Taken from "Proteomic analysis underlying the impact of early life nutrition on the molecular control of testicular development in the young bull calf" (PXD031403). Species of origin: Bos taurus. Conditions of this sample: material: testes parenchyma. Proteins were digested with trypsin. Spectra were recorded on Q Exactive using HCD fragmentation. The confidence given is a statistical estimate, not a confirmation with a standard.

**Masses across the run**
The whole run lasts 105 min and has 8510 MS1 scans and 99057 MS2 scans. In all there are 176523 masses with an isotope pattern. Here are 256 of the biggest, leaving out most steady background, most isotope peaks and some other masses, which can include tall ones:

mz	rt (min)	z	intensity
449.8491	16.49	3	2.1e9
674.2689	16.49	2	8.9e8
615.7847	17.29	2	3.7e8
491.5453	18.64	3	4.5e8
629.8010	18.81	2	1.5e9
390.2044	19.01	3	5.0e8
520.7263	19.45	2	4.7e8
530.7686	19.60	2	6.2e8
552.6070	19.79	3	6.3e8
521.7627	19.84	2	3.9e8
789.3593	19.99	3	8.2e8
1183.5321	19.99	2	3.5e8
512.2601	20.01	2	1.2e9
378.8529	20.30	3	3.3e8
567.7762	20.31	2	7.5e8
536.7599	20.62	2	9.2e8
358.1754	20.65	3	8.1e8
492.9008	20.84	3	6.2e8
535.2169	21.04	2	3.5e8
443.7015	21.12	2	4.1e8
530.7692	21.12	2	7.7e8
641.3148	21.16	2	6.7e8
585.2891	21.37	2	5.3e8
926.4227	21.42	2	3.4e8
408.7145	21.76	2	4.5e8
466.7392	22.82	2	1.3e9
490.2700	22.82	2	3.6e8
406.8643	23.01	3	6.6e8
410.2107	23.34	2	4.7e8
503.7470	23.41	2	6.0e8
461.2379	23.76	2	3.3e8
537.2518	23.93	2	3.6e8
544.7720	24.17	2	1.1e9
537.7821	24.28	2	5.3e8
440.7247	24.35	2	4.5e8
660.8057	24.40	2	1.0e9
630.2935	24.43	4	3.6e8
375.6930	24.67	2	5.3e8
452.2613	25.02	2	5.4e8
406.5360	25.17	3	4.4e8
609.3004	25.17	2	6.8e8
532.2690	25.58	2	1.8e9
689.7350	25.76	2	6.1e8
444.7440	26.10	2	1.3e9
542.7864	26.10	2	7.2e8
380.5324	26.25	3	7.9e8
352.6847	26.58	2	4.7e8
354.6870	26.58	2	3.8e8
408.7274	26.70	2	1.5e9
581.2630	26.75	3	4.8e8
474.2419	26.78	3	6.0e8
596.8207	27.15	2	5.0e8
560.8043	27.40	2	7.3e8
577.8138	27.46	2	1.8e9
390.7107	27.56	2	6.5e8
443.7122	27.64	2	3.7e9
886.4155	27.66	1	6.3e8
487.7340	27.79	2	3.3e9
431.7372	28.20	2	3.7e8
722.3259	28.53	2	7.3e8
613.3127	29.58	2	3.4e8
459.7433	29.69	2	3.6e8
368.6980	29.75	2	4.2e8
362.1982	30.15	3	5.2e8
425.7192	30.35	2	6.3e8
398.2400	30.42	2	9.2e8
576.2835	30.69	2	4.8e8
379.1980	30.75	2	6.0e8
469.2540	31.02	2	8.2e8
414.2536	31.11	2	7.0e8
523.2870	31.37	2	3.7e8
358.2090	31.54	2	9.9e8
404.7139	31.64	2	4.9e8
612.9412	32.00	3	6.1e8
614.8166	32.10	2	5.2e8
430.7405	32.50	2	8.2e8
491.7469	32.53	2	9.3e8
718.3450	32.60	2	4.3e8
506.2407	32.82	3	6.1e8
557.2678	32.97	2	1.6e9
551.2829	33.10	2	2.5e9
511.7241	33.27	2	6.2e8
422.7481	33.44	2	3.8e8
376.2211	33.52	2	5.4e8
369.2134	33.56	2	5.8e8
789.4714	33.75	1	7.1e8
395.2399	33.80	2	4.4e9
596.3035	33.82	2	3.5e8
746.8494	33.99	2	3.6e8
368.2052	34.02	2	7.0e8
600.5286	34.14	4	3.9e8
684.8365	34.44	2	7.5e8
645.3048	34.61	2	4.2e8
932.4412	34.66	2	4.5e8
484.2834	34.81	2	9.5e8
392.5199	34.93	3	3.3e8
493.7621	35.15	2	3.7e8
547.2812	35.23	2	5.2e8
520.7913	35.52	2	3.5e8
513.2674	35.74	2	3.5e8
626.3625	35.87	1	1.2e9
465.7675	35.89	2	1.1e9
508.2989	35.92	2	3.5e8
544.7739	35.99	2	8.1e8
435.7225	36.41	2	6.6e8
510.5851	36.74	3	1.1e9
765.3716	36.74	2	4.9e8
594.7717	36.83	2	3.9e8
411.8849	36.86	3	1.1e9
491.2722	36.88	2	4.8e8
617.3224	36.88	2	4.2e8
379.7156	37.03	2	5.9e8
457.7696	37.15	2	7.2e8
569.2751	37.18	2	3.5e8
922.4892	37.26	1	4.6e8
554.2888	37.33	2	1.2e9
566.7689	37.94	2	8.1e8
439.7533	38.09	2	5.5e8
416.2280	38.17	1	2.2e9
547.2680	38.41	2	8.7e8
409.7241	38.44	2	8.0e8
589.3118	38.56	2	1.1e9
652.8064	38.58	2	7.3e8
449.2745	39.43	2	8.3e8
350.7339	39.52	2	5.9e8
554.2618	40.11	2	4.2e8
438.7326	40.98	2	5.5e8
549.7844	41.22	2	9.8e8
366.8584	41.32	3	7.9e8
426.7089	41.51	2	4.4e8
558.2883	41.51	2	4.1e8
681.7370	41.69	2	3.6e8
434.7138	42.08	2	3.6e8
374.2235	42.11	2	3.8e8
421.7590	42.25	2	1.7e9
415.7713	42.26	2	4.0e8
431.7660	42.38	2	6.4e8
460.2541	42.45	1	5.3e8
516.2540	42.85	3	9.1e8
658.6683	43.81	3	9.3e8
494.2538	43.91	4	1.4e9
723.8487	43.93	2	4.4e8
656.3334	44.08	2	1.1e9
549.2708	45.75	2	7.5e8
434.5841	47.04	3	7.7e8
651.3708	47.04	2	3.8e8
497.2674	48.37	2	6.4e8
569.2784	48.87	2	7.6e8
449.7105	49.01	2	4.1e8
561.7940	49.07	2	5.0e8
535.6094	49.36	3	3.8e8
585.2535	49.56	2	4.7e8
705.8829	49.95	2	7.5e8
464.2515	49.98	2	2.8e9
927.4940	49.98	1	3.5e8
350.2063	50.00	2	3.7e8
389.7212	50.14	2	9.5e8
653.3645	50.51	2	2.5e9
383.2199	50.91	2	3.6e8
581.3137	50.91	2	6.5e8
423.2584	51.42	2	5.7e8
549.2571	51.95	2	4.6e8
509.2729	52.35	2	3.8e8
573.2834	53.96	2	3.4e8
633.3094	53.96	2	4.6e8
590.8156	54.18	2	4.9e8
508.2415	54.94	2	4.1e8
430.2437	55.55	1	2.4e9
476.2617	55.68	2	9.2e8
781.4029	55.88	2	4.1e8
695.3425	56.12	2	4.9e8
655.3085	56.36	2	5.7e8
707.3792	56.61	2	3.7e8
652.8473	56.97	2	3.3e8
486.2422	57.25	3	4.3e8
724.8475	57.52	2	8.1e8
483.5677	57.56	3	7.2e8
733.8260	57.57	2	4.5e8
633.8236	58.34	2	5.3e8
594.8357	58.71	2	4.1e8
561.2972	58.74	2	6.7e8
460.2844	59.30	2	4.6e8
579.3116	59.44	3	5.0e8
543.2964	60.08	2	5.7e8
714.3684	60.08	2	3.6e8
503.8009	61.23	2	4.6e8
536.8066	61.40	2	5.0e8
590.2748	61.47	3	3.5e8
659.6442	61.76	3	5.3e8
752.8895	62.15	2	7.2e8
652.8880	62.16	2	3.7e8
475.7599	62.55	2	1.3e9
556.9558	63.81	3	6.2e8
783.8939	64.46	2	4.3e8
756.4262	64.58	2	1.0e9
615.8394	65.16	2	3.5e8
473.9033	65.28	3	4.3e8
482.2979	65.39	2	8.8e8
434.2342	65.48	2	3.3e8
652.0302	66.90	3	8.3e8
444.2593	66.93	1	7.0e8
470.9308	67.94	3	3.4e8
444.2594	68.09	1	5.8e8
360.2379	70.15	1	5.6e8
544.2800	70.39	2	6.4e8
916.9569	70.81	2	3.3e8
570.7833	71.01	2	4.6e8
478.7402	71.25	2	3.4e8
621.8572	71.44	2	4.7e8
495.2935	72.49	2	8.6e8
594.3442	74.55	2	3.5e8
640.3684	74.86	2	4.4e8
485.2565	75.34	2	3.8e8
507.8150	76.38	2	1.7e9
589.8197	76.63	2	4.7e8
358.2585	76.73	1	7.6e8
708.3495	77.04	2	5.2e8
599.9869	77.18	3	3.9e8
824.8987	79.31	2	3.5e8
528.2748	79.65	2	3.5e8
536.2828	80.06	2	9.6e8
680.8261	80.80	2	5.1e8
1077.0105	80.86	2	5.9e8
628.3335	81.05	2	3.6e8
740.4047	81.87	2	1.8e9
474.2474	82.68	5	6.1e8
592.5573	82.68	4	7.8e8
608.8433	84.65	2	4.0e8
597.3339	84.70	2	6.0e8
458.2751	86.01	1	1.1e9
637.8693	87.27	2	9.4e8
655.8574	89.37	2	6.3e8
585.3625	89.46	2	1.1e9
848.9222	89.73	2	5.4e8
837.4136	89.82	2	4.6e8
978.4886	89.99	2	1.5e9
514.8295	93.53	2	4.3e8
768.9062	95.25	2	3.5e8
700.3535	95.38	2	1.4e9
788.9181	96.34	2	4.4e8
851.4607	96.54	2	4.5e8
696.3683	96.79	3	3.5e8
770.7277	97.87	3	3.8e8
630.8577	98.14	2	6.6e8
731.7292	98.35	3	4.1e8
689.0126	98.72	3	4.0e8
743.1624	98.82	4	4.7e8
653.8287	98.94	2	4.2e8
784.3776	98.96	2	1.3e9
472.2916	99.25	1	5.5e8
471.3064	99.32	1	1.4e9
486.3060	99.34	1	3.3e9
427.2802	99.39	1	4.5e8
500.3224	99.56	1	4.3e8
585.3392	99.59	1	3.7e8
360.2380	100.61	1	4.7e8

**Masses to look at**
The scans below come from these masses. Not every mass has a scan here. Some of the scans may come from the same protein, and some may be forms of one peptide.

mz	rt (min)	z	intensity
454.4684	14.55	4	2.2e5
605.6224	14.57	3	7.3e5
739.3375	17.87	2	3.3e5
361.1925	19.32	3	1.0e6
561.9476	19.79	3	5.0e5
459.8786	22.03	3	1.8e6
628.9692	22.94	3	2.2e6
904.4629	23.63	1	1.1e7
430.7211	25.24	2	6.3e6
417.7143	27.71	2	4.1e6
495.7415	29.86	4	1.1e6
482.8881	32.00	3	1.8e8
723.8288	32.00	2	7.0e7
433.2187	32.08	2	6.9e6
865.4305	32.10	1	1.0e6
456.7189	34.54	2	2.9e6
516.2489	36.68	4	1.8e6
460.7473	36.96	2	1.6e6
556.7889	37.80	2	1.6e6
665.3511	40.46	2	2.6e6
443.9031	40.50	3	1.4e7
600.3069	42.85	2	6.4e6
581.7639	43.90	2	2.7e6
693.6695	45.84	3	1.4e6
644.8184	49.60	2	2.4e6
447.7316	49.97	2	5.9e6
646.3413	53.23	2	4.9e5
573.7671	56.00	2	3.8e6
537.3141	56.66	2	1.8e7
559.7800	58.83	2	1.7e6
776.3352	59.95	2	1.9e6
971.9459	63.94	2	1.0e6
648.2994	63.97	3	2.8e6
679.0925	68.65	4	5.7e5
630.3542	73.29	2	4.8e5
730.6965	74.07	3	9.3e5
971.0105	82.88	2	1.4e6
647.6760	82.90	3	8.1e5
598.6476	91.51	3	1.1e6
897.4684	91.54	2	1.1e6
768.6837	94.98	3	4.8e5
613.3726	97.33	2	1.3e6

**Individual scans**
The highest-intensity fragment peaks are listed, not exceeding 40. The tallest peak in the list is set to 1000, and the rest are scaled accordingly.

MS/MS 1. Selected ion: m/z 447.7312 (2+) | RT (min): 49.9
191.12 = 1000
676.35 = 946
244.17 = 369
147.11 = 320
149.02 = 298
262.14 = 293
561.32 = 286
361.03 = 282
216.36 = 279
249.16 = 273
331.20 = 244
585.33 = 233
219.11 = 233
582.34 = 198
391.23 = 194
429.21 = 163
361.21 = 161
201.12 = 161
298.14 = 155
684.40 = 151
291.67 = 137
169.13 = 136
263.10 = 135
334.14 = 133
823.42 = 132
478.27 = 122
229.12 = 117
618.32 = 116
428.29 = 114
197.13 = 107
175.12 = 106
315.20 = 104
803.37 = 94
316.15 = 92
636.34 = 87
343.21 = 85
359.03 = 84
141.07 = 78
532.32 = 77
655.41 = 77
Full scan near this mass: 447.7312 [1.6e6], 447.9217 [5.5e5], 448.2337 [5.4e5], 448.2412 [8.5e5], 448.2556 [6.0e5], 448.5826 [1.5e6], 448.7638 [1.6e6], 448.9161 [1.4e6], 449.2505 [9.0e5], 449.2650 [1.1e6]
Interpreted peaks: 147.11 is y1+ | 191.12 is a2+ | 201.12 is int. LS | 219.11 is b2+ | 229.12 is int. DL | 262.14 is y2+ | 263.10 is int. FD | 298.14 is int. DLS-H2O | 316.15 is int. DLS | 334.14 is b3+ | 361.21 is y3+ | 429.21 is b4-H2O+ | 561.32 is y5+ | 676.35 is y6+ | 823.42 is y7+
Top hit: AFDLSVDK, probability 0.99
Source protein: Serine/threonine kinase 31 (STK31, A0AAA9TTV1)
Probable second peptide in the scan: KGQDPYNILAPK, 3+, precursor 448.58. Ions: 244.17 is y2+ | 315.20 is y3+ | 428.29 is y4+ | 655.41 is y6+ | 803.37 is b7+

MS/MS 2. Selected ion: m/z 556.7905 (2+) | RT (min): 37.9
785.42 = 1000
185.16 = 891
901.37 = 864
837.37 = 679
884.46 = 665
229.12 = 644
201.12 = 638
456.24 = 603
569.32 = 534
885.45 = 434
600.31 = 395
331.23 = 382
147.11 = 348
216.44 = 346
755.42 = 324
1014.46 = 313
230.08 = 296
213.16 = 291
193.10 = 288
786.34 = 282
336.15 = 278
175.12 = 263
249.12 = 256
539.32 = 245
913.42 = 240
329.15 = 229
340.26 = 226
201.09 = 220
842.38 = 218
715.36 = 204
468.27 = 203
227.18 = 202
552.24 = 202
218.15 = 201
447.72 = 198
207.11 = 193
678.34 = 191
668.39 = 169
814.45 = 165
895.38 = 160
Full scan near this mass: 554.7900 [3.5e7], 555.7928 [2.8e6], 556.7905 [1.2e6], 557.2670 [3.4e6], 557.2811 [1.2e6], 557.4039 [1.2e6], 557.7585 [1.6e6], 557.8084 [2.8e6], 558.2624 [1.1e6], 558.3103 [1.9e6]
Interpreted peaks: 175.12 is y1+ | 201.12 is a2+ | 229.12 is b2+ | 468.27 is y4+ | 569.32 is y5+ | 668.39 is y6+ | 755.42 is y7+ | 884.46 is y8+
Top hit: VEESVTGVHR, probability 0.99
Source protein: Adenosylhomocysteinase (AHCYL1, A5PKK6)

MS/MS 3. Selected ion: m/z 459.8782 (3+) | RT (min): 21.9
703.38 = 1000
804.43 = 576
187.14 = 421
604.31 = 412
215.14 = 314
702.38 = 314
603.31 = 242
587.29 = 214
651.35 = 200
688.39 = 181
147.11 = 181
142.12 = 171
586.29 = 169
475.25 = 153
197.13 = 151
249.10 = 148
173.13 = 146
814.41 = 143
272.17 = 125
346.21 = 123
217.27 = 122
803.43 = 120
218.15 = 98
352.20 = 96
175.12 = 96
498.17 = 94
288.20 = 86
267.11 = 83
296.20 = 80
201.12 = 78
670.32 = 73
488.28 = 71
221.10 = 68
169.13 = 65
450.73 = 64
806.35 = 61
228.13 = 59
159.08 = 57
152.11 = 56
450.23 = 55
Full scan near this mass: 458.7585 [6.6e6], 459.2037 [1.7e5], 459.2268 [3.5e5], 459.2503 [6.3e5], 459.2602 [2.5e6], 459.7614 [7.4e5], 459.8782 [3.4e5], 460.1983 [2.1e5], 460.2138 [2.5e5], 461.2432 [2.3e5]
Interpreted peaks: 147.11 is y1+ | 498.17 is b4+ | 670.32 is y6+
Top hit: HNDMPIHEAADK, probability 0.90
Source protein: Ubiquitin protein ligase E3 component n-recognin 4 (UBR4, A0AAA9TU63)
Probable second peptide in the scan: LTVQEGAAK, 2+, precursor 458.76. Ions: 215.14 is b2+ | 218.15 is y2+ | 346.21 is y4+ | 475.25 is y5+ | 603.31 is y6+ | 702.38 is y7+ | 803.43 is y8+

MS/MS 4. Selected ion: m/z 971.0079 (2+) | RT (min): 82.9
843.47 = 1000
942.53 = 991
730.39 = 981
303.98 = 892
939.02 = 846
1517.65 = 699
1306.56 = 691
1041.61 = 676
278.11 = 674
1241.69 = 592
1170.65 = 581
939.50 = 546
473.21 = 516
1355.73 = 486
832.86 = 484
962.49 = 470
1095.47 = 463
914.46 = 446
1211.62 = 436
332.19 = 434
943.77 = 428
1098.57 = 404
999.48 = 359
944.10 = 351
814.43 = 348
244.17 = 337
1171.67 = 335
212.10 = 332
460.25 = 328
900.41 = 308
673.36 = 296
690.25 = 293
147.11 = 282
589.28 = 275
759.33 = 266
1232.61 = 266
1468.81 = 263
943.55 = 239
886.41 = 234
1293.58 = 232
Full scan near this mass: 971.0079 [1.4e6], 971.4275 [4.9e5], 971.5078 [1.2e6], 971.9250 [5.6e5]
Interpreted peaks: 147.11 is y1+ | 332.19 is y3+ | 460.25 is y4+ | 473.21 is b4+ | 673.36 is y6+ | 730.39 is y7+ | 843.47 is y8+ | 900.41 is b8+ | 914.46 is y17++ | 942.53 is y9+ | 962.49 is precursor-NH3++ | 999.48 is b9+ | 1041.61 is y10+ | 1098.57 is b10+ | 1170.65 is y11+ | 1211.62 is b11+ | 1241.69 is y12+ | 1355.73 is y13+ | 1468.81 is y14+
Top hit: LPDM[Oxidation]LNAEVVLGNVQNAK, probability 0.99
Source protein: U5 small nuclear ribonucleoprotein 200 kDa helicase (SNRNP200, E1BH78)

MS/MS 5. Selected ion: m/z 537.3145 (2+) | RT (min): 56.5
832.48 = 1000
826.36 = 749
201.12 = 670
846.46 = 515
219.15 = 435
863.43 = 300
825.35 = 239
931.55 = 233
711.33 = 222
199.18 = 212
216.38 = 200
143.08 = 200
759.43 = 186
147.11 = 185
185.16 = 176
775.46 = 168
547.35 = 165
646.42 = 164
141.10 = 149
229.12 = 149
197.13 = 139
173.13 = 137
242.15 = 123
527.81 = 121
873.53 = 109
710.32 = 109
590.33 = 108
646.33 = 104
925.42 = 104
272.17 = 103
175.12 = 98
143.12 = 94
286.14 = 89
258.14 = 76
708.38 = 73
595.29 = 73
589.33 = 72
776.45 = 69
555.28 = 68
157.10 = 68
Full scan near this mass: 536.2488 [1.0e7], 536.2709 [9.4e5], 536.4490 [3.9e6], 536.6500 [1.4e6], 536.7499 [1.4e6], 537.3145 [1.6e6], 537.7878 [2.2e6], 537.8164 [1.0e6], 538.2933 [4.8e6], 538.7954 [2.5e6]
Interpreted peaks: 143.08 is b2+ | 147.11 is y1+ | 242.15 is b3+ | 286.14 is int. VGE | 547.35 is y5+ | 646.42 is y6+ | 775.46 is y7+ | 832.48 is y8+ | 931.55 is y9+
Top hit: AAVGEVSSIIK, probability 0.99
Source protein: ADP-ribosylation factor GTPase-activating protein 3 (ARFGAP3, Q17R07)

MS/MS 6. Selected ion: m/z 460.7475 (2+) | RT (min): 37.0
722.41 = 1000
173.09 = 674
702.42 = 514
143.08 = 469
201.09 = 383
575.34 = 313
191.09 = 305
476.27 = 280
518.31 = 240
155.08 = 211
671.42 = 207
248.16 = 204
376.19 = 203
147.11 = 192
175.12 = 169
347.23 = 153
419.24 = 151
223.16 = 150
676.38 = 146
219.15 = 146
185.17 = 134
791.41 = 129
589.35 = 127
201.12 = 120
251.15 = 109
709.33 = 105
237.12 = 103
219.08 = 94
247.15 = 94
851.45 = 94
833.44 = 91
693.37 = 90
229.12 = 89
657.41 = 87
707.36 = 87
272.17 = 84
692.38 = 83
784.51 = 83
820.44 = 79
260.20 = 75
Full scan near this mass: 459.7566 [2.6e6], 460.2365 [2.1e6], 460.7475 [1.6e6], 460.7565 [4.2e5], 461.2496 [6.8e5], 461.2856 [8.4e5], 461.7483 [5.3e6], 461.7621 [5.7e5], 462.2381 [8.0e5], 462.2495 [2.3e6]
Interpreted peaks: 147.11 is y1+ | 191.09 is a2+ | 219.08 is b2+ | 260.20 is y2+ | 702.42 is y6+
Top hit: SMSNLQIK, probability 0.98
Source protein: ATP-dependent RNA helicase DDX19A (DDX19A, Q3ZBV2)

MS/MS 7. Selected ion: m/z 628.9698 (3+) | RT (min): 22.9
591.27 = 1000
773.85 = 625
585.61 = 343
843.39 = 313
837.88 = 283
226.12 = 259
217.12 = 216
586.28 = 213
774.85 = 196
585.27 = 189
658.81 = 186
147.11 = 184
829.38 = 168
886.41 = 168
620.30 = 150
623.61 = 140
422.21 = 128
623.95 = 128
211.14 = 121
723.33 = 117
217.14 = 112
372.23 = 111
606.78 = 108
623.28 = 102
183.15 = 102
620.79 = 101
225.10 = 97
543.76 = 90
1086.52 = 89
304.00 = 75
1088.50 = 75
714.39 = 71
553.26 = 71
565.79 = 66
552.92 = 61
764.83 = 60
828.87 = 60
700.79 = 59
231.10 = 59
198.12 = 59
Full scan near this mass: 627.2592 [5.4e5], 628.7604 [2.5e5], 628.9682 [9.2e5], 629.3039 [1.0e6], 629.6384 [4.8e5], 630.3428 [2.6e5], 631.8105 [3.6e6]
Interpreted peaks: 147.11 is y1+ | 183.15 is a2+ | 211.14 is b2+ | 372.23 is y3+ | 422.21 is y7++ | 543.76 is y10++ | 591.27 is y16+++ | 658.81 is y12++ | 714.39 is y6+ | 723.33 is y13++ | 773.85 is y14++ | 828.87 is y15-H2O++ | 829.38 is y15-NH3++ | 837.88 is y15++ | 886.41 is y16++ | 1086.52 is y10+
Top hit: LPQTETEGADEGREPQK, probability 0.99
Source protein: Ubiquitin protein ligase E3 component n-recognin 4 (UBR4, A0AAA9TU63)

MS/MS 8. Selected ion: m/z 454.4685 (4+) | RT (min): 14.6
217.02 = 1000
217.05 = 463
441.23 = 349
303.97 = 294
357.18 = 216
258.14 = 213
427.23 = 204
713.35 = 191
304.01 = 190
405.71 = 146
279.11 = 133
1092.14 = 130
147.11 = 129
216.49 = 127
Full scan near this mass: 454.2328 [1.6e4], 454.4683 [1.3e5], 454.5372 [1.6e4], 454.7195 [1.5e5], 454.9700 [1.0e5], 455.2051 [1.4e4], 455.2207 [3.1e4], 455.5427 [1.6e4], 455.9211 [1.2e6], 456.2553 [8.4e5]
Interpreted peaks: 147.11 is y1+ | 258.14 is y2-NH3+ | 357.18 is b6++ | 405.71 is b7++ | 441.23 is b8++ | 713.35 is b6+
Top hit: RKPDSEPAENTDEAQK, probability 0.90
Source protein: ADP-ribosylation factor GTPase-activating protein 3 (ARFGAP3, Q17R07)

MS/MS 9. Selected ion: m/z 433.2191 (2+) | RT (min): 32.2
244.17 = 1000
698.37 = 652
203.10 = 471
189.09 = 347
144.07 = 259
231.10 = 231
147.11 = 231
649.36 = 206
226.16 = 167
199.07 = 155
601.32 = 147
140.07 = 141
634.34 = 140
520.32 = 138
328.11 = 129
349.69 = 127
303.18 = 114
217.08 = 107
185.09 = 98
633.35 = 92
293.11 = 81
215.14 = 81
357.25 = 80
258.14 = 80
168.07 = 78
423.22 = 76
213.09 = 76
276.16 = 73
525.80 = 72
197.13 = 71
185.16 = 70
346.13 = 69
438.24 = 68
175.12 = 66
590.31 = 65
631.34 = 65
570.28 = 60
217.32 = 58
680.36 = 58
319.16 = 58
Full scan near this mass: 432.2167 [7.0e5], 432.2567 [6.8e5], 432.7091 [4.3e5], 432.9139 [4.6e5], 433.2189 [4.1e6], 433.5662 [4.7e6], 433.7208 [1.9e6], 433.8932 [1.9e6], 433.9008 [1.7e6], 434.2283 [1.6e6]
Interpreted peaks: 147.11 is y1+ | 189.09 is a2+ | 199.07 is b2-H2O+ | 217.08 is b2+ | 226.16 is y2-H2O+ | 244.17 is y2+ | 328.11 is b3-H2O+ | 346.13 is b3+ | 357.25 is y3+ | 631.34 is y5-H2O+ | 649.36 is y5+
Top hit: DTEYIPK, probability 0.99
Source protein: Serine/threonine kinase 31 (STK31, A0AAA9TTV1)

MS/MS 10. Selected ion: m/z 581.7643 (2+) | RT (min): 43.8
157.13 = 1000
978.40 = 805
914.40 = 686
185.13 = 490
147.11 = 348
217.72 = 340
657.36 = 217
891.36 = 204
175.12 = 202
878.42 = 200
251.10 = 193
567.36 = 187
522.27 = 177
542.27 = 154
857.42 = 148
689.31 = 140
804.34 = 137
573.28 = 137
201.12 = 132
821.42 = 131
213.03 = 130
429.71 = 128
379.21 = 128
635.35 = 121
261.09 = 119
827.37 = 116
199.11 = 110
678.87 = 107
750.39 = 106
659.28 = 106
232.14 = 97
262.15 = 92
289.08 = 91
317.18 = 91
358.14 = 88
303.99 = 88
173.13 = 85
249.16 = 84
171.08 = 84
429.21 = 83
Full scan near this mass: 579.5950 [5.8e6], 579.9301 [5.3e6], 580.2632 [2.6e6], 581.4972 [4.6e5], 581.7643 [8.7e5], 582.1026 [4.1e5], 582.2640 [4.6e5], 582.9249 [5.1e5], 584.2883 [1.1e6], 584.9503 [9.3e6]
Interpreted peaks: 157.13 is a2+ | 173.13 is int. IS-CO | 175.12 is y1+ | 185.13 is b2+ | 201.12 is int. IS | 232.14 is y2+ | 379.21 is y3+ | 542.27 is y4+ | 689.31 is y5+ | 804.34 is y6+ | 827.37 is y7-CH4SO+ | 891.36 is y7+ | 914.40 is y8-CH4SO+ | 978.40 is y8+
Top hit: AISSDM[Oxidation]YFGR, probability 0.99
Source protein: ADP-ribosylation factor GTPase-activating protein 3 (ARFGAP3, Q17R07)

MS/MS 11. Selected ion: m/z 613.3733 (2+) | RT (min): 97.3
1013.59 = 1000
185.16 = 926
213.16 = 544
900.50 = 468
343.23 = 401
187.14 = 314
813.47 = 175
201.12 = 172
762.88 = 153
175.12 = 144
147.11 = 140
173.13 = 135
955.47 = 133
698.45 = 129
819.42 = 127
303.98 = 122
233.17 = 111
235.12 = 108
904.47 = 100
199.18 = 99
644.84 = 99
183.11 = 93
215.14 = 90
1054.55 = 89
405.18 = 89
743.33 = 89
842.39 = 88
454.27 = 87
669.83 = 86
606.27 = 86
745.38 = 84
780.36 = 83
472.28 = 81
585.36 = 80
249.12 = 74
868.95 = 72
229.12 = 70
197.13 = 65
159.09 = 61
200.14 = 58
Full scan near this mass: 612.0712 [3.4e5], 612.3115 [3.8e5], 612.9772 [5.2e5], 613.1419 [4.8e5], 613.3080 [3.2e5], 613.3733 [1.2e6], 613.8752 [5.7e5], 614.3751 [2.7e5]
Interpreted peaks: 147.11 is y1+ | 173.13 is int. LS-CO | 183.11 is int. LS-H2O | 185.16 is a2+ | 197.13 is int. PV | 201.12 is int. LS | 213.16 is b2+ | 229.12 is int. DL | 343.23 is y3+ | 454.27 is y4-H2O+ | 472.28 is y4+ | 585.36 is y5+ | 698.45 is y6+ | 813.47 is y7+ | 900.50 is y8+ | 1013.59 is y9+
Top hit: LVLSDLLEPVK, probability 0.99
Source protein: U3 small nucleolar RNA-associated protein 14 homolog A (UTP14A, Q3T0Q8)

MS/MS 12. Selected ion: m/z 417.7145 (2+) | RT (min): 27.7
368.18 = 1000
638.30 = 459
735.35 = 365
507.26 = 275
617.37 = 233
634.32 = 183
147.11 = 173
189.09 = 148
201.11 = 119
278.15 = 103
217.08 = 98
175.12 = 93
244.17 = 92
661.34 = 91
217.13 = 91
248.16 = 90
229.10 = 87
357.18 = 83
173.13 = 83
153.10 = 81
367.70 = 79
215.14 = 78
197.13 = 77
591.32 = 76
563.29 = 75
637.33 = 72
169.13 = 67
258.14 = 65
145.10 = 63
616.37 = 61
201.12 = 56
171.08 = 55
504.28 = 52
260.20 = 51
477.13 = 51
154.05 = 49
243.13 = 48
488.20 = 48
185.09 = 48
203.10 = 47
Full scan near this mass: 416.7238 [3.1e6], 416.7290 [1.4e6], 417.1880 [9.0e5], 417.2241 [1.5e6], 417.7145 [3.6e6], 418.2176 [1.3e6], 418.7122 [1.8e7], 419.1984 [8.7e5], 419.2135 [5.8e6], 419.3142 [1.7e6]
Interpreted peaks: 147.11 is y1+ | 169.13 is a2+ | 197.13 is b2+ | 201.11 is int. PM-CO | 229.10 is int. PM | 248.16 is y2+ | 368.18 is y6++ | 488.20 is int. PMMQ | 507.26 is y4+ | 638.30 is y5+ | 735.35 is y6+
Top hit: VPMMQTK, probability 0.99
Source protein: Serpin family D member 1 (SERPIND1, F6R4P6)

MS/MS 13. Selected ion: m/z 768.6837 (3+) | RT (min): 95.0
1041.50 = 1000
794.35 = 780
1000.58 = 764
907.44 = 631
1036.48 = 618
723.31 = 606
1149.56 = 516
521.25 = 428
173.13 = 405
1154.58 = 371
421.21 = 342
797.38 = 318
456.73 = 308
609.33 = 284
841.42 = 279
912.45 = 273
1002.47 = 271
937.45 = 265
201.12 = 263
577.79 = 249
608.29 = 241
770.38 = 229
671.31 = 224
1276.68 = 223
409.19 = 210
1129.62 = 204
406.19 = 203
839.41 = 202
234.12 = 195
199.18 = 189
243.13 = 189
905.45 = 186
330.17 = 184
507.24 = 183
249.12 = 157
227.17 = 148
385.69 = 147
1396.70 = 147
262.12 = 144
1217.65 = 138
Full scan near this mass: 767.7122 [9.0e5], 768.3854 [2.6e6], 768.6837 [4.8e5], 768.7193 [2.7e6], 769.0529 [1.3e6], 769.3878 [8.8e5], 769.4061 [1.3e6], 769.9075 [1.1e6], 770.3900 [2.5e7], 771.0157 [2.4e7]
Interpreted peaks: 794.35 is b13-NH3++ | 797.38 is y6+ | 839.41 is b7+ | 1002.47 is b8+
Top hit: SGYRIDFYFDENPYFENK, probability 0.60
Source protein: SET nuclear proto-oncogene (SET, A0AAA9SKE5), if the peptide is right

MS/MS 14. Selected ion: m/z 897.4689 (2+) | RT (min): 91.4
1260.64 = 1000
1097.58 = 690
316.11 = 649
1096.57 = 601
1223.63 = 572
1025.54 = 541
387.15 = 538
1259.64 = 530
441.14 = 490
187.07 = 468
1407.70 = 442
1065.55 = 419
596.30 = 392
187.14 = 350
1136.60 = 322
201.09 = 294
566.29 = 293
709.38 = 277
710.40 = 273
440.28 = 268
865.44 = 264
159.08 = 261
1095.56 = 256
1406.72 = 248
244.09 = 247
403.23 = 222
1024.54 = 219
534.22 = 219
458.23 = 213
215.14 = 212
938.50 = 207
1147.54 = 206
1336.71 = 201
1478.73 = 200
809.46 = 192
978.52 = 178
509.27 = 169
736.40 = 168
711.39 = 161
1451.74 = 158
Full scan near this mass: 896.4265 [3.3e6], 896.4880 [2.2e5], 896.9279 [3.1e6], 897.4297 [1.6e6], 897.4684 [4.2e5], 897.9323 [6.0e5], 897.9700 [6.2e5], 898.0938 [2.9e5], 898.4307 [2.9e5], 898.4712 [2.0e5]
Interpreted peaks: 187.14 is a2+ | 215.14 is b2+ | 403.23 is y4+ | 458.23 is b4+ | 566.29 is y5+ | 736.40 is y7+ | 865.44 is y8+ | 978.52 is y9+ | 1065.55 is y10+ | 1136.60 is y11+ | 1223.63 is y12+ | 1336.71 is y13+ | 1451.74 is y14+
Top hit: TLQDLSASLEAVYGQAK, probability 0.99
Source protein: Serine/threonine kinase 31 (STK31, A0AAA9TTV1)
Probable second peptide in the scan: DAEAFYASEVLSTNFK, 2+, precursor 896.43. Ions: 187.07 is b2+ | 316.11 is b3+ | 387.15 is b4+ | 509.27 is y4+ | 534.22 is b5+ | 596.30 is y5+ | 709.38 is y6+ | 1095.56 is y10+

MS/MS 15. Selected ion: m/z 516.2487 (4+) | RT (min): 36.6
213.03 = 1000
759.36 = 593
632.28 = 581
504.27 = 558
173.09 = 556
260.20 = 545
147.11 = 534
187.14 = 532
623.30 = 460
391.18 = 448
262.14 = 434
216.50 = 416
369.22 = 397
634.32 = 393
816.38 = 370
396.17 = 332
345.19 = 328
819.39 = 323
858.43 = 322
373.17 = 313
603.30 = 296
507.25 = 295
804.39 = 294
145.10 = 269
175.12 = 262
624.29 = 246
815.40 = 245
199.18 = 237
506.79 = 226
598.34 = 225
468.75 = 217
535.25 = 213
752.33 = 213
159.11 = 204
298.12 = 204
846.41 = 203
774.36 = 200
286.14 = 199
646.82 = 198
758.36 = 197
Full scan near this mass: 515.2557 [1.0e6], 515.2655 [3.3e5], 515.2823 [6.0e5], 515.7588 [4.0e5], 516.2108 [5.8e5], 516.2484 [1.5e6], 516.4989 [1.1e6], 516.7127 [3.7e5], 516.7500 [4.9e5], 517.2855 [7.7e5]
Interpreted peaks: 147.11 is y1+ | 260.20 is y2+ | 345.19 is y9+++ | 396.17 is b3-H2O+ | 468.75 is y8++ | 603.30 is y11++ | 623.30 is b5-H2O+ | 646.82 is y12++ | 752.33 is b6-H2O+ | 759.36 is y14-H2O++
Top hit: EFHLNESGDPSSK[Carbamidomethyl]STEIK, probability 0.35
Source protein: SET nuclear proto-oncogene (SET, A0AAA9SKE5), if the peptide is right

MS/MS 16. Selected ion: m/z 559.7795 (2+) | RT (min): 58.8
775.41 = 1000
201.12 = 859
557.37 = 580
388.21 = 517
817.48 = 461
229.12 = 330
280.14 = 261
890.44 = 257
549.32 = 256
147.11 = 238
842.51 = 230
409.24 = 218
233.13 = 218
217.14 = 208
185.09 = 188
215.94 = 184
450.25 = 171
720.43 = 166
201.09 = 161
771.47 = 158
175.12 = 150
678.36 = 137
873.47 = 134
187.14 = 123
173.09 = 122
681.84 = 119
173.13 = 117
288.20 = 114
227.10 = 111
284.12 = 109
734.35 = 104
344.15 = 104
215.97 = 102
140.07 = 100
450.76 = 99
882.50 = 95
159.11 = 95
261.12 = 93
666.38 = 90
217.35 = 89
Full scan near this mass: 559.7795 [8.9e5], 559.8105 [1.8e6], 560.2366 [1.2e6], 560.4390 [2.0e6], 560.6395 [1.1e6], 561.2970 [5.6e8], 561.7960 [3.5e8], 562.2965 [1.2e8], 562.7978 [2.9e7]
Interpreted peaks: 175.12 is y1+ | 201.12 is a2+ | 227.10 is int. PE | 229.12 is b2+ | 344.15 is b3+ | 388.21 is y6++ | 450.25 is y3+ | 549.32 is y4+ | 678.36 is y5+ | 775.41 is y6+ | 890.44 is y7+
Top hit: DLDPEVFQR, probability 0.99
Source protein: Ubiquitin protein ligase E3 component n-recognin 4 (UBR4, A0AAA9TU63)

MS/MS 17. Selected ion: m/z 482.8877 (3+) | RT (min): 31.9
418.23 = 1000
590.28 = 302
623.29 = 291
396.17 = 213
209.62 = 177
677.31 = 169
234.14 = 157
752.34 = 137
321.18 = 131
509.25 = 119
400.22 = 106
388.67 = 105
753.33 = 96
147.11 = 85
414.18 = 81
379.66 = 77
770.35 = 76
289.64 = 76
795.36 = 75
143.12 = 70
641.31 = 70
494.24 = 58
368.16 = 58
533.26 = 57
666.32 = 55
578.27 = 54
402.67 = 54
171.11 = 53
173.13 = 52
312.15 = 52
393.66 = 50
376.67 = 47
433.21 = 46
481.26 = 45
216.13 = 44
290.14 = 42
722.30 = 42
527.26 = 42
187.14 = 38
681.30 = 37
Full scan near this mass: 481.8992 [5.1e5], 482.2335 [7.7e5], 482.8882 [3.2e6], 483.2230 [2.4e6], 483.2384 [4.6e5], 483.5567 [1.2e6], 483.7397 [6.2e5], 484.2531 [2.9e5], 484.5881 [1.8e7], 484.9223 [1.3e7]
Interpreted peaks: 147.11 is y1+ | 209.62 is y4++ | 216.13 is y2-H2O+ | 234.14 is y2+ | 312.15 is b5-H2O++ | 321.18 is y3+ | 376.67 is b6-H2O++ | 396.17 is b3-H2O+ | 400.22 is y4-H2O+ | 414.18 is b3+ | 418.23 is y4+ | 494.24 is int. HLNE | 509.25 is b4-H2O+ | 527.26 is b4+ | 533.26 is y5+ | 590.28 is y6+ | 623.29 is b5-H2O+ | 641.31 is b5+ | 677.31 is y7+ | 752.34 is b6-H2O+ | 753.33 is b6-NH3+ | 770.35 is b6+
Top hit: EFHLNESGDPSSK, probability 0.99
Source protein: SET nuclear proto-oncogene (SET, A0AAA9SKE5)

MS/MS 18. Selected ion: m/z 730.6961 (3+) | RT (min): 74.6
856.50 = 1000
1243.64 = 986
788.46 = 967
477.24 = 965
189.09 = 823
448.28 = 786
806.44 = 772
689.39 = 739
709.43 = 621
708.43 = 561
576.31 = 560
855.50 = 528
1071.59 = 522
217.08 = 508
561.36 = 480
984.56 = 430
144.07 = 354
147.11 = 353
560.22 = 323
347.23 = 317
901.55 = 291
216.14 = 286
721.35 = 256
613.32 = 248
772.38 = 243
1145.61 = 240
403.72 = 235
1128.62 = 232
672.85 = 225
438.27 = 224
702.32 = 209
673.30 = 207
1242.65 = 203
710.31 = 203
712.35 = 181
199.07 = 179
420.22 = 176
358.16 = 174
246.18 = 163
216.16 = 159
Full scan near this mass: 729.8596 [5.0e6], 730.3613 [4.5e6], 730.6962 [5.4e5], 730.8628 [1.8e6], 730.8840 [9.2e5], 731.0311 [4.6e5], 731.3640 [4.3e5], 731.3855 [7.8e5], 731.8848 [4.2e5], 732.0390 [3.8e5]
Interpreted peaks: 147.11 is y1+ | 403.72 is y8++ | 438.27 is y4+ | 806.44 is y8+
Top hit: HGTDLWLDSC[Carbamidomethyl]VVPPSSPPPK selected as M+1, probability 0.35
Source protein: ADP-ribosylation factor GTPase-activating protein 3 (ARFGAP3, Q17R07), if the peptide is right

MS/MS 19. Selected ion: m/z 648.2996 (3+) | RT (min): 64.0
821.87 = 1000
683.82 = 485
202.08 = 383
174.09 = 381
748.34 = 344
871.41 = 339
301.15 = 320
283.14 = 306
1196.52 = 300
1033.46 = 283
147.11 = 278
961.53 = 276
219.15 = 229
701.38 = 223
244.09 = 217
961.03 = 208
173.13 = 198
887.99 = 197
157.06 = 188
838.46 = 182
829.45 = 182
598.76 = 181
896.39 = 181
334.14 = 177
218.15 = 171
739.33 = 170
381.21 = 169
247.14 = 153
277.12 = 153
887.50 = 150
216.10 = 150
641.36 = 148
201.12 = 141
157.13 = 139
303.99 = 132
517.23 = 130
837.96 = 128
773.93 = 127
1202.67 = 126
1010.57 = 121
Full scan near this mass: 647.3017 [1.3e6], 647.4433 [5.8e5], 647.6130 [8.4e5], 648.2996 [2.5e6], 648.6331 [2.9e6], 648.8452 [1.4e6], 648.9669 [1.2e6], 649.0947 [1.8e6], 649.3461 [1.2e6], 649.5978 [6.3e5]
Interpreted peaks: 147.11 is y1+ | 174.09 is a2+ | 201.12 is y2-NH3+ | 202.08 is b2+ | 218.15 is y2+ | 219.15 is int. VF-CO | 247.14 is int. VF | 277.12 is int. FE | 283.14 is b3-H2O+ | 301.15 is b3+ | 334.14 is int. FEG | 381.21 is y3+ | 517.23 is y8++ | 598.76 is y9++ | 683.82 is y11++ | 739.33 is y12-H2O++ | 748.34 is y12++ | 821.87 is y13++ | 871.41 is y14++ | 896.39 is y7+ | 1033.46 is y8+ | 1196.52 is y9+
Top hit: NSVFEGIYHEQEEYAK, probability 0.99
Source protein: Serine/threonine kinase 31 (STK31, A0AAA9TTV1)

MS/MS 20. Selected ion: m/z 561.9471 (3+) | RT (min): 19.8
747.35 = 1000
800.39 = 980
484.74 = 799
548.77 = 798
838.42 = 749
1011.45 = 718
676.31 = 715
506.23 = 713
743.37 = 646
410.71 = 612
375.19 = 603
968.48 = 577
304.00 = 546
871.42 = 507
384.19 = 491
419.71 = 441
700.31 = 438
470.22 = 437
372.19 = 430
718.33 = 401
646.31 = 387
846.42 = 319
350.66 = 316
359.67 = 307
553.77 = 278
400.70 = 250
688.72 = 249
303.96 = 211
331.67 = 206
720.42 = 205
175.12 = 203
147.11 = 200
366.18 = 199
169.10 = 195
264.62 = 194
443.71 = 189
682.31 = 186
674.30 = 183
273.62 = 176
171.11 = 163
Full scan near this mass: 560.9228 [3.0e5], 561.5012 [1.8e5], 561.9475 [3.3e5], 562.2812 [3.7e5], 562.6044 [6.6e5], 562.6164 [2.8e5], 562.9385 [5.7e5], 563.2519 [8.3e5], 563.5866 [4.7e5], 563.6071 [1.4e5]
Interpreted peaks: 147.11 is y1+ | 331.67 is b6-H2O++ | 375.19 is b7-H2O++ | 384.19 is b7++ | 410.71 is b8-H2O++ | 419.71 is b8++ | 553.77 is b11-NH3++ | 676.31 is y6+ | 747.35 is y7+ | 838.42 is b8+ | 846.42 is y8+
Top hit: RLHEGSSAVAN[Deamidated]GVEEK, probability 0.70
Source protein: Septin 9 (SEPTIN9, A0A3Q1MB56), if the peptide is right

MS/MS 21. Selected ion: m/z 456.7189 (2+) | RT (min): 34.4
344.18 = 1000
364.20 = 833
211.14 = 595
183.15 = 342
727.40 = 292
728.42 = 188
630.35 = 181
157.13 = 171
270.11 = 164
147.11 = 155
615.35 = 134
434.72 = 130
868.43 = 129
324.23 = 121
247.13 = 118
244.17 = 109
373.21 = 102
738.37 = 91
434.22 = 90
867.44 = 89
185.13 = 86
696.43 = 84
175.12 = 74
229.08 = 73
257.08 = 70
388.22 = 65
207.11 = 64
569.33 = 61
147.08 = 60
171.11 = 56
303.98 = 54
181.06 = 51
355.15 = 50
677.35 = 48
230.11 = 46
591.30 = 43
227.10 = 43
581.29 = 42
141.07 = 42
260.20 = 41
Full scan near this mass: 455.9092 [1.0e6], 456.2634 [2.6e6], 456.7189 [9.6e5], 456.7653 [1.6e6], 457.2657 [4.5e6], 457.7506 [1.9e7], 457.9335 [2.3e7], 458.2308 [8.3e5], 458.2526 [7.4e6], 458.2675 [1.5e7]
Interpreted peaks: 147.08 is a2+ | 147.11 is y1+ | 591.30 is y5+ | 738.37 is y6+
Top hit: SSFDELSK, probability 0.90
Source protein: Ubiquitin protein ligase E3 component n-recognin 4 (UBR4, A0AAA9TU63)

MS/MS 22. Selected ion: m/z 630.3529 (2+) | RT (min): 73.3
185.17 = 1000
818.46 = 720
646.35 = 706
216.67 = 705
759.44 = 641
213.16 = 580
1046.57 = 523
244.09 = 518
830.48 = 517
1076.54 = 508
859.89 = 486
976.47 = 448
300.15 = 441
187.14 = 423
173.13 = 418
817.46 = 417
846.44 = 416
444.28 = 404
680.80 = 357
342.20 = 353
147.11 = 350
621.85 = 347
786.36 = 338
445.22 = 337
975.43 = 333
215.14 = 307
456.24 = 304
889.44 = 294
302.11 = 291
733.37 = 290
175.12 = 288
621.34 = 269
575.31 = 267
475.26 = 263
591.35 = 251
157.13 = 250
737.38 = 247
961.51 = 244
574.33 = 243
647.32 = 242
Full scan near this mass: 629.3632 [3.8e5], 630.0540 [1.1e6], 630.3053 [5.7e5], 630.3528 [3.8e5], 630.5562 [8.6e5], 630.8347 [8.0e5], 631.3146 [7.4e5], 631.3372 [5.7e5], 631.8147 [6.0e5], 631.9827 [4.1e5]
Interpreted peaks: 147.11 is y1+ | 444.28 is y4+ | 574.33 is y5-NH3+ | 591.35 is y5+ | 621.34 is precursor-H2O++ | 621.85 is precursor-NH3++
Top hit: QAEQLVFPLSK, probability 0.50; or C[Carbamidomethyl]IRVSVQLER, probability 0.05
Source protein: U3 small nucleolar RNA-associated protein 14 homolog A (UTP14A, Q3T0Q8), if the peptide is right

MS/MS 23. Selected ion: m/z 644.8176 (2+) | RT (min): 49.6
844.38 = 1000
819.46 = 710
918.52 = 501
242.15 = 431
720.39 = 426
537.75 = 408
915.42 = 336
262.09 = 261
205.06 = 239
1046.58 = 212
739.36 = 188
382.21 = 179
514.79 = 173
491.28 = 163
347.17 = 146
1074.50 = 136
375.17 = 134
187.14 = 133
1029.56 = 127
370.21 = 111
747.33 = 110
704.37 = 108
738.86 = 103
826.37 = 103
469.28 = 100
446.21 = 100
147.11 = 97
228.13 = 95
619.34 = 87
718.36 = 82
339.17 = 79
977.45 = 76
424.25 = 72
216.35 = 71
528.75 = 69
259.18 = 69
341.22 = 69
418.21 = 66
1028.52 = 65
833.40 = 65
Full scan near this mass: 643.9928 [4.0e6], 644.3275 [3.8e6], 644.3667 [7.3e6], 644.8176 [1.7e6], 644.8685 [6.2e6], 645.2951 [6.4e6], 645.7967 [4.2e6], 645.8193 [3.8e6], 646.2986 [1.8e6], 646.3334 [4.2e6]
Interpreted peaks: 187.14 is a2+ | 528.75 is y10-H2O++ | 537.75 is y10++ | 718.36 is y6+ | 833.40 is y7+ | 977.45 is y9+ | 1074.50 is y10+
Top hit: TLPGSDWTANAR, probability 0.90
Source protein: Methionine--tRNA ligase, cytoplasmic (MARS1, Q2T9L8)
Probable second peptide in the scan: GAIQVVTQGSSLK, 2+, precursor 644.37. Ions: 147.11 is y1+ | 242.15 is b3+ | 370.21 is b4+ | 469.28 is b5+ | 491.28 is y5+ | 619.34 is y6+ | 720.39 is y7+ | 819.46 is y8+ | 918.52 is y9+ | 1046.58 is y10+

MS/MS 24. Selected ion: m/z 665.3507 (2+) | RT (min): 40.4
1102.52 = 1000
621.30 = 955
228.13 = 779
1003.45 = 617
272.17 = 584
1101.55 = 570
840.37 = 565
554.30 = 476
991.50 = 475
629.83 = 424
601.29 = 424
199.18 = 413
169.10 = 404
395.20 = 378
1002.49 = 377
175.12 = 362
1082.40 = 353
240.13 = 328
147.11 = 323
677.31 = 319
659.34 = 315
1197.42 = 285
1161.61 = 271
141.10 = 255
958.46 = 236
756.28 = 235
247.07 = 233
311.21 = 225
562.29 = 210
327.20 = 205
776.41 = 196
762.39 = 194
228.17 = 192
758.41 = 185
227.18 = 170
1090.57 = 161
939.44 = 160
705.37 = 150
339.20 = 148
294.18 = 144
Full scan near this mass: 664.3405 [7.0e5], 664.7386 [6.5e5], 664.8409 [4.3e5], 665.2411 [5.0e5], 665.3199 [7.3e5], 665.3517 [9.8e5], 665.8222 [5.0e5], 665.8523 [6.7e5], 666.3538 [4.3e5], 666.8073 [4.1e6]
Interpreted peaks: 141.10 is a2+ | 147.11 is y1+ | 169.10 is b2+ | 240.13 is b3+ | 294.18 is y2+ | 311.21 is a4+ | 339.20 is b4+ | 554.30 is y4+ | 629.83 is y11++ | 705.37 is b7+ | 762.39 is y6+ | 776.41 is b8+ | 991.50 is y8+ | 1090.57 is y9+ | 1161.61 is y10+
Top hit: APAVTQHAPYFK, probability 0.99
Source protein: Thioredoxin-dependent peroxide reductase, mitochondrial (PRDX3, P35705)

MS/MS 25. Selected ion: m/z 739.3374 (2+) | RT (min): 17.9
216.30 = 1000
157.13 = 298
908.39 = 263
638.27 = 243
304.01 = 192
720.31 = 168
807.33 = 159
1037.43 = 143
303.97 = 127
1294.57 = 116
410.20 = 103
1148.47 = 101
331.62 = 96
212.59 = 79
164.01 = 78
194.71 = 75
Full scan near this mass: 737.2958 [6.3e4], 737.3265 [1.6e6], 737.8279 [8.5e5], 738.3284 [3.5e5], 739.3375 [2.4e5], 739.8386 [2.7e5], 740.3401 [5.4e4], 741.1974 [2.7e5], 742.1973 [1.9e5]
Interpreted peaks: 157.13 is a2+ | 638.27 is y11-H2O++ | 720.31 is y6+ | 807.33 is y7+ | 908.39 is y8+ | 1037.43 is y9+ | 1148.47 is y10-NH3+
Top hit: AIQQETSGEEEEK, probability 0.90
Source protein: Retrotransposon Gag like 5 (RTL5, G3N0I0)

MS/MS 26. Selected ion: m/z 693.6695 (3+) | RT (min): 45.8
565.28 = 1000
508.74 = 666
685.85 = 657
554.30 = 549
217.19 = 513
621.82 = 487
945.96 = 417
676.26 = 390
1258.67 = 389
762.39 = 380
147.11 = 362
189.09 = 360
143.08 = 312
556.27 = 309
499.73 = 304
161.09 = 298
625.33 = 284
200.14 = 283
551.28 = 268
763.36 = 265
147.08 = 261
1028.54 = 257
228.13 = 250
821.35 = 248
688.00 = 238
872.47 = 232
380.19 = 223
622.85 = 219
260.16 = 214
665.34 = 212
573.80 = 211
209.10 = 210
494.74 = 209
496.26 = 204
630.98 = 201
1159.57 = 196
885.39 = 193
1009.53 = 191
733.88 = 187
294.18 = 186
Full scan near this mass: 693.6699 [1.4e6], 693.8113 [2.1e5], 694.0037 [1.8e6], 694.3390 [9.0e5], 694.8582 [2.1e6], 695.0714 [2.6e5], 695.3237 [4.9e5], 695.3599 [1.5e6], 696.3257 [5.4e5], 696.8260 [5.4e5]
Compared with scan 24, the neutral mass is about 749.30 Da heavier. Recurring here: scan 24's y1+, y2+, y4+ and y6+.
Interpreted peaks: 147.11 is y1+ | 161.09 is a2+ | 189.09 is b2+ | 294.18 is y2+ | 496.26 is y8++ | 554.30 is y4+ | 625.33 is y5+ | 630.98 is y17+++ | 665.34 is y12++ | 688.00 is precursor-NH3+++ | 733.88 is y13++ | 762.39 is y6+ | 763.36 is b15++ | 821.35 is b8+ | 945.96 is y17++ | 1258.67 is y11+
Top hit: STSSSYHAPAVTQHAPYFK, probability 0.99
Source protein: Thioredoxin-dependent peroxide reductase, mitochondrial (PRDX3, P35705)

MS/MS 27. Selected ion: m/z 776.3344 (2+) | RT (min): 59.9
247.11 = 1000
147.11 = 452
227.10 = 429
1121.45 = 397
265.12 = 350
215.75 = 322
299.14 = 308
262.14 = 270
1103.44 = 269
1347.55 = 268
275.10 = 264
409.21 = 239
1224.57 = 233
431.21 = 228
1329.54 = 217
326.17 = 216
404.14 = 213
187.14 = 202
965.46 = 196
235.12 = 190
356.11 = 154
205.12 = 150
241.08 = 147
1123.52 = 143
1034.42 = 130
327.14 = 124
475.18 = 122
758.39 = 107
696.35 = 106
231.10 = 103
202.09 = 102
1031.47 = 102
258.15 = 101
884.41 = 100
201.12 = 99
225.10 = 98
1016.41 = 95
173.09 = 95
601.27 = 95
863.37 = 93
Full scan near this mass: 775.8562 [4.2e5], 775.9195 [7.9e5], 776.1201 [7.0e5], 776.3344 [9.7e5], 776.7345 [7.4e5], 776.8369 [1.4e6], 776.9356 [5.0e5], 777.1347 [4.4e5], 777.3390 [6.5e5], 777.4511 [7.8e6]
Interpreted peaks: 205.12 is y2+ | 231.10 is a2+ | 241.08 is b2-H2O+ | 326.17 is int. PEV | 356.11 is b3-H2O+ | 431.21 is y4+ | 884.41 is y9+ | 1016.41 is b9-H2O+ | 1031.47 is y10+ | 1034.42 is b9+ | 1103.44 is b10-H2O+ | 1121.45 is b10+ | 1329.54 is b12-H2O+ | 1347.55 is b12+
Top hit: EEDFFASHASPEVS, probability 0.90
Source protein: ADP-ribosylation factor GTPase-activating protein 3 (ARFGAP3, Q17R07)

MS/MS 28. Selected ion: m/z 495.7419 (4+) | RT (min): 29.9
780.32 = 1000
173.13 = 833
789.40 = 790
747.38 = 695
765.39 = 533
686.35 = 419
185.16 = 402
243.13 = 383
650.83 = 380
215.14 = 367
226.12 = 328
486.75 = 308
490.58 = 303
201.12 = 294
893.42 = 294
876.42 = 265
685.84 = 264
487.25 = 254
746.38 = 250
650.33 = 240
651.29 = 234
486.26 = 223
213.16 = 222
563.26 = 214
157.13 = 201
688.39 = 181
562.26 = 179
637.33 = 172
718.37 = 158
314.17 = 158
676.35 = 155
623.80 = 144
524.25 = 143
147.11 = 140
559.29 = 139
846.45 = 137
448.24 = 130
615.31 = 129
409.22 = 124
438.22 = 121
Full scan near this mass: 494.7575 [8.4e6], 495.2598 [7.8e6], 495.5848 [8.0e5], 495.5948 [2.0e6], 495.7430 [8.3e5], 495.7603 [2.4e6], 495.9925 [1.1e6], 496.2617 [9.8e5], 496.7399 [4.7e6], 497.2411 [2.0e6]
Interpreted peaks: 448.24 is y8++ | 486.26 is b4+ | 615.31 is b5+
Top hit: SRLEEEEDPNSVHSVPR, probability 0.60
Source protein: Fibulin-2 (FBLN2, E1BEB4), if the peptide is right

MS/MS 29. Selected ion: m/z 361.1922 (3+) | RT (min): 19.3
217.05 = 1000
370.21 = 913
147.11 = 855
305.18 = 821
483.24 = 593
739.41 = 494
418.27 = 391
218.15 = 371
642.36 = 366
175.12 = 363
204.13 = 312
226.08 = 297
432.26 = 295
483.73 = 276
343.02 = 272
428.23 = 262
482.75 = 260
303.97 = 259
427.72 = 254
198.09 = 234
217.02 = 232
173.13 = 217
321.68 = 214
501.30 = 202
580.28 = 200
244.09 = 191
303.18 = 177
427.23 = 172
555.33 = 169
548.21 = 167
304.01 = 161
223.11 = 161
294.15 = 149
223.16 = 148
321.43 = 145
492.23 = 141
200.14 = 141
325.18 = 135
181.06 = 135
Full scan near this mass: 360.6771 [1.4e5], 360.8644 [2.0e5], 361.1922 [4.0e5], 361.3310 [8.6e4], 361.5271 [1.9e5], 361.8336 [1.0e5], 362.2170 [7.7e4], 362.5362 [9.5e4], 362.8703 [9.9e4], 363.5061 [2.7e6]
Interpreted peaks: 147.11 is y1+ | 200.14 is a2+ | 218.15 is y2+ | 244.09 is int. QD | 305.18 is y3+ | 321.68 is y6++ | 370.21 is y7++ | 418.27 is y4+ | 427.72 is y8++ | 428.23 is y8++ isotope | 482.75 is y9-H2O++ | 483.24 is y9-NH3++ | 555.33 is y5+ | 642.36 is y6+ | 739.41 is y7+
Top hit: VQDPSHISAK, probability 0.99
Source protein: Partitioning defective 3 homolog (PARD3, A0A3Q1M590)

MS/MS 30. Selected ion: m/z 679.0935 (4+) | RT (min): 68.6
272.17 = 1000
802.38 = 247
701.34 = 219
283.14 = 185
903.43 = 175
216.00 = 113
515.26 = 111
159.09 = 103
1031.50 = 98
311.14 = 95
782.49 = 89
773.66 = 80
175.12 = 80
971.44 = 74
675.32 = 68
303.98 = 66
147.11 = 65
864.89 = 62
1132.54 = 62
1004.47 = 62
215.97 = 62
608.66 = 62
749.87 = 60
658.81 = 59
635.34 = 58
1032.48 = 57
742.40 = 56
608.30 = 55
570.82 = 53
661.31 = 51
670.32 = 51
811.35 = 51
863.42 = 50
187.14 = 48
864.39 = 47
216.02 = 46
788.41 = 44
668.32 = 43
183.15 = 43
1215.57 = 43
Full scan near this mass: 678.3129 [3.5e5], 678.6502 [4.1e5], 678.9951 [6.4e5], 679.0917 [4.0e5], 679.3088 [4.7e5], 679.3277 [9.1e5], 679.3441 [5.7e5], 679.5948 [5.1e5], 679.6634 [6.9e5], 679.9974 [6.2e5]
Interpreted peaks: 175.12 is y1+ | 272.17 is y2+ | 570.82 is y10++ | 635.34 is y11++ | 668.32 is b7+ | 742.40 is y13++ | 782.49 is y7+ | 971.44 is b10+
Top hit: SGISHSVTSDMQTIEQETPITAKPR, probability 0.90
Source protein: ADP-ribosylation factor GTPase-activating protein 3 (ARFGAP3, Q17R07)
Probable second peptide in the scan: YFLNHIDQTTTWQDPR, 3+, precursor 678.99. Ions: 311.14 is b2+ | 515.26 is y4+ | 675.32 is b5+ | 701.34 is y5+ | 788.41 is b6+ | 802.38 is y6+ | 903.43 is b7+ | 1004.47 is y8+ | 1031.50 is b8+ | 1132.54 is b9+

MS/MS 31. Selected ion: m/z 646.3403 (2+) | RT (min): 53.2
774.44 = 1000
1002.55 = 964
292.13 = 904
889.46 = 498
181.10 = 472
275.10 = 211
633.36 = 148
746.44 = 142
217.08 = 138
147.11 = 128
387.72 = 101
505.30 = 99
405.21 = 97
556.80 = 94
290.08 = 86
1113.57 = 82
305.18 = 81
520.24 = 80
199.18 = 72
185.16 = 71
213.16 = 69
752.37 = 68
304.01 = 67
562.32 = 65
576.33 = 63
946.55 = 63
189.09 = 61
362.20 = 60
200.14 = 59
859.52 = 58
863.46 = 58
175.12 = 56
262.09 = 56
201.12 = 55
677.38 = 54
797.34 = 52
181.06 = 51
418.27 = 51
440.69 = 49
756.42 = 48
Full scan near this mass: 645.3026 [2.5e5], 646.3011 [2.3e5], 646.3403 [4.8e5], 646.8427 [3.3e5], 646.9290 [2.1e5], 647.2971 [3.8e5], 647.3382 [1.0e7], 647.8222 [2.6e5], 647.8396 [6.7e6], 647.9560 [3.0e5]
Interpreted peaks: 147.11 is y1+ | 189.09 is a2+ | 217.08 is b2+ | 362.20 is y3+ | 562.32 is y5+ | 633.36 is y6+ | 746.44 is y7+ | 859.52 is y8+ | 946.55 is y9+
Top hit: SEESLIATVQSK, probability 0.90
Source protein: Serine/threonine kinase 31 (STK31, A0AAA9TTV1)
Probable second peptide in the scan: YQLDPTASISAK, 2+, precursor 647.34. Ions: 292.13 is b2+ | 305.18 is y3+ | 405.21 is b3+ | 418.27 is y4+ | 505.30 is y5+ | 520.24 is b4+ | 576.33 is y6+ | 774.44 is y8+ | 889.46 is y9+ | 1002.55 is y10+

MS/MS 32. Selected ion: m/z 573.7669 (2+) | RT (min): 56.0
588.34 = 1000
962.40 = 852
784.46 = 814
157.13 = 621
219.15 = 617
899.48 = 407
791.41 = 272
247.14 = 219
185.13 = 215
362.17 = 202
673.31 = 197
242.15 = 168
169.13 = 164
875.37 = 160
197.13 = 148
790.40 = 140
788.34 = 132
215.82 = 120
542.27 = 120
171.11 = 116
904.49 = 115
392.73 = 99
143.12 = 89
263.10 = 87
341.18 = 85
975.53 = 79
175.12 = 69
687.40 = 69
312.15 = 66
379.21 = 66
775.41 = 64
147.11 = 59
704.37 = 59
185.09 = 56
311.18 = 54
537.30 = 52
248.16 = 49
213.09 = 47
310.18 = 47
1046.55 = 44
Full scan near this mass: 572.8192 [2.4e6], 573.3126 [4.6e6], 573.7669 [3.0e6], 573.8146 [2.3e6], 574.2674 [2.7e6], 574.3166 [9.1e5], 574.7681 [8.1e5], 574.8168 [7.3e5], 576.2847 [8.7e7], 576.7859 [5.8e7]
Relative to scan 10, the neutral mass is about 15.99 Da lighter. Shared peaks include scan 10's b2+, y1+, y3+ and y4+. Shifted by that mass: that scan's y5+ to 673.31, y6+ to 788.34, y7+ to 875.37, y8+ to 962.40.
Interpreted peaks: 157.13 is a2+ | 175.12 is y1+ | 185.13 is b2+ | 341.18 is b4-H2O+ | 379.21 is y3+ | 542.27 is y4+ | 673.31 is y5+ | 788.34 is y6+ | 875.37 is y7+ | 962.40 is y8+
Top hit: AISSDMYFGR, probability 0.98
Source protein: ADP-ribosylation factor GTPase-activating protein 3 (ARFGAP3, Q17R07)

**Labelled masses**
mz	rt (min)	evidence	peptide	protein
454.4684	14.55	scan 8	RKPDSEPAENTDEAQK	ARFGAP3
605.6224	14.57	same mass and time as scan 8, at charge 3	RKPDSEPAENTDEAQK	ARFGAP3
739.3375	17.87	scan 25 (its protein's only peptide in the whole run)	AIQQETSGEEEEK	RTL5 (rests on one peptide)
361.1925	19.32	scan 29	VQDPSHISAK	PARD3
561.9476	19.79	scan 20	RLHEGSSAVAN[Deamidated]GVEEK (uncertain)	SEPTIN9, if the peptide is right
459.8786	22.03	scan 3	HNDMPIHEAADK	UBR4
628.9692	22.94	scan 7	LPQTETEGADEGREPQK	UBR4
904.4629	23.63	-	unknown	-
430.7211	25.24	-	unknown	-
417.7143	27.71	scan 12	VPMMQTK	SERPIND1
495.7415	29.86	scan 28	SRLEEEEDPNSVHSVPR (uncertain)	FBLN2, if the peptide is right
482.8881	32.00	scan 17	EFHLNESGDPSSK	SET
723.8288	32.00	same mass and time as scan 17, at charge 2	EFHLNESGDPSSK	SET
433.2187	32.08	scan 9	DTEYIPK	STK31
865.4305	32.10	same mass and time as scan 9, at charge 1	DTEYIPK	STK31
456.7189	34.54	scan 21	SSFDELSK	UBR4
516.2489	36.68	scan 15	EFHLNESGDPSSK[Carbamidomethyl]STEIK (only a guess)	SET, if the peptide is right
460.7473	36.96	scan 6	SMSNLQIK	DDX19A
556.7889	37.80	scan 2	VEESVTGVHR	AHCYL1
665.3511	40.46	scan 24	APAVTQHAPYFK	PRDX3
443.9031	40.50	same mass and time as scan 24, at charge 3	APAVTQHAPYFK	PRDX3
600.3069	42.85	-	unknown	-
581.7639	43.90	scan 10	AISSDM[Oxidation]YFGR	ARFGAP3
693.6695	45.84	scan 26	STSSSYHAPAVTQHAPYFK	PRDX3
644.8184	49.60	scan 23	TLPGSDWTANAR	MARS1
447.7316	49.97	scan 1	AFDLSVDK	STK31
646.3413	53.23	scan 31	SEESLIATVQSK	STK31
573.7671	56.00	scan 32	AISSDMYFGR	ARFGAP3
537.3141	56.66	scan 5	AAVGEVSSIIK	ARFGAP3
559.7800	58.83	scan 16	DLDPEVFQR	UBR4
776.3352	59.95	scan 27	EEDFFASHASPEVS	ARFGAP3
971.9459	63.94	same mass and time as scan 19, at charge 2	NSVFEGIYHEQEEYAK	STK31
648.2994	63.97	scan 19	NSVFEGIYHEQEEYAK	STK31
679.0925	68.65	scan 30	SGISHSVTSDMQTIEQETPITAKPR	ARFGAP3
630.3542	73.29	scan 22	QAEQLVFPLSK (uncertain)	UTP14A, if the peptide is right
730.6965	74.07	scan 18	HGTDLWLDSC[Carbamidomethyl]VVPPSSPPPK selected as M+1 (only a guess)	ARFGAP3, if the peptide is right
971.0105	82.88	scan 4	LPDM[Oxidation]LNAEVVLGNVQNAK	SNRNP200
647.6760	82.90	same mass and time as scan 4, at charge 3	LPDM[Oxidation]LNAEVVLGNVQNAK	SNRNP200
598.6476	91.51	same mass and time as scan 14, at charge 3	TLQDLSASLEAVYGQAK	STK31
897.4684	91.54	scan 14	TLQDLSASLEAVYGQAK	STK31
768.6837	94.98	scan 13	SGYRIDFYFDENPYFENK (uncertain)	SET, if the peptide is right
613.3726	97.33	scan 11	LVLSDLLEPVK	UTP14A

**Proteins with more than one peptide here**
- Scans 1, 9, 14, 19 and 31: 5 peptides of Serine/threonine kinase 31 (STK31, A0AAA9TTV1). These scans cover residues 474-490, 537-544, 598-609, 680-695 and 990-996 of its 1022 residues.
- Scans 3, 7, 16 and 21: 4 peptides of Ubiquitin protein ligase E3 component n-recognin 4 (UBR4, A0AAA9TU63). These scans cover residues 2629-2637, 2661-2677, 3874-3881 and 5194-5205 of its 5248 residues.
- Scans 5, 8, 10, 27, 30 and 32: 5 peptides of ADP-ribosylation factor GTPase-activating protein 3 (ARFGAP3, Q17R07). These scans cover residues 148-161, 205-215, 315-339, 405-420 and 427-436 of its 517 residues. Scan 18 may belong here too.
- Scans 24 and 26: 2 peptides of Thioredoxin-dependent peroxide reductase, mitochondrial (PRDX3, P35705). These scans cover residues 56-74 of its 257 residues.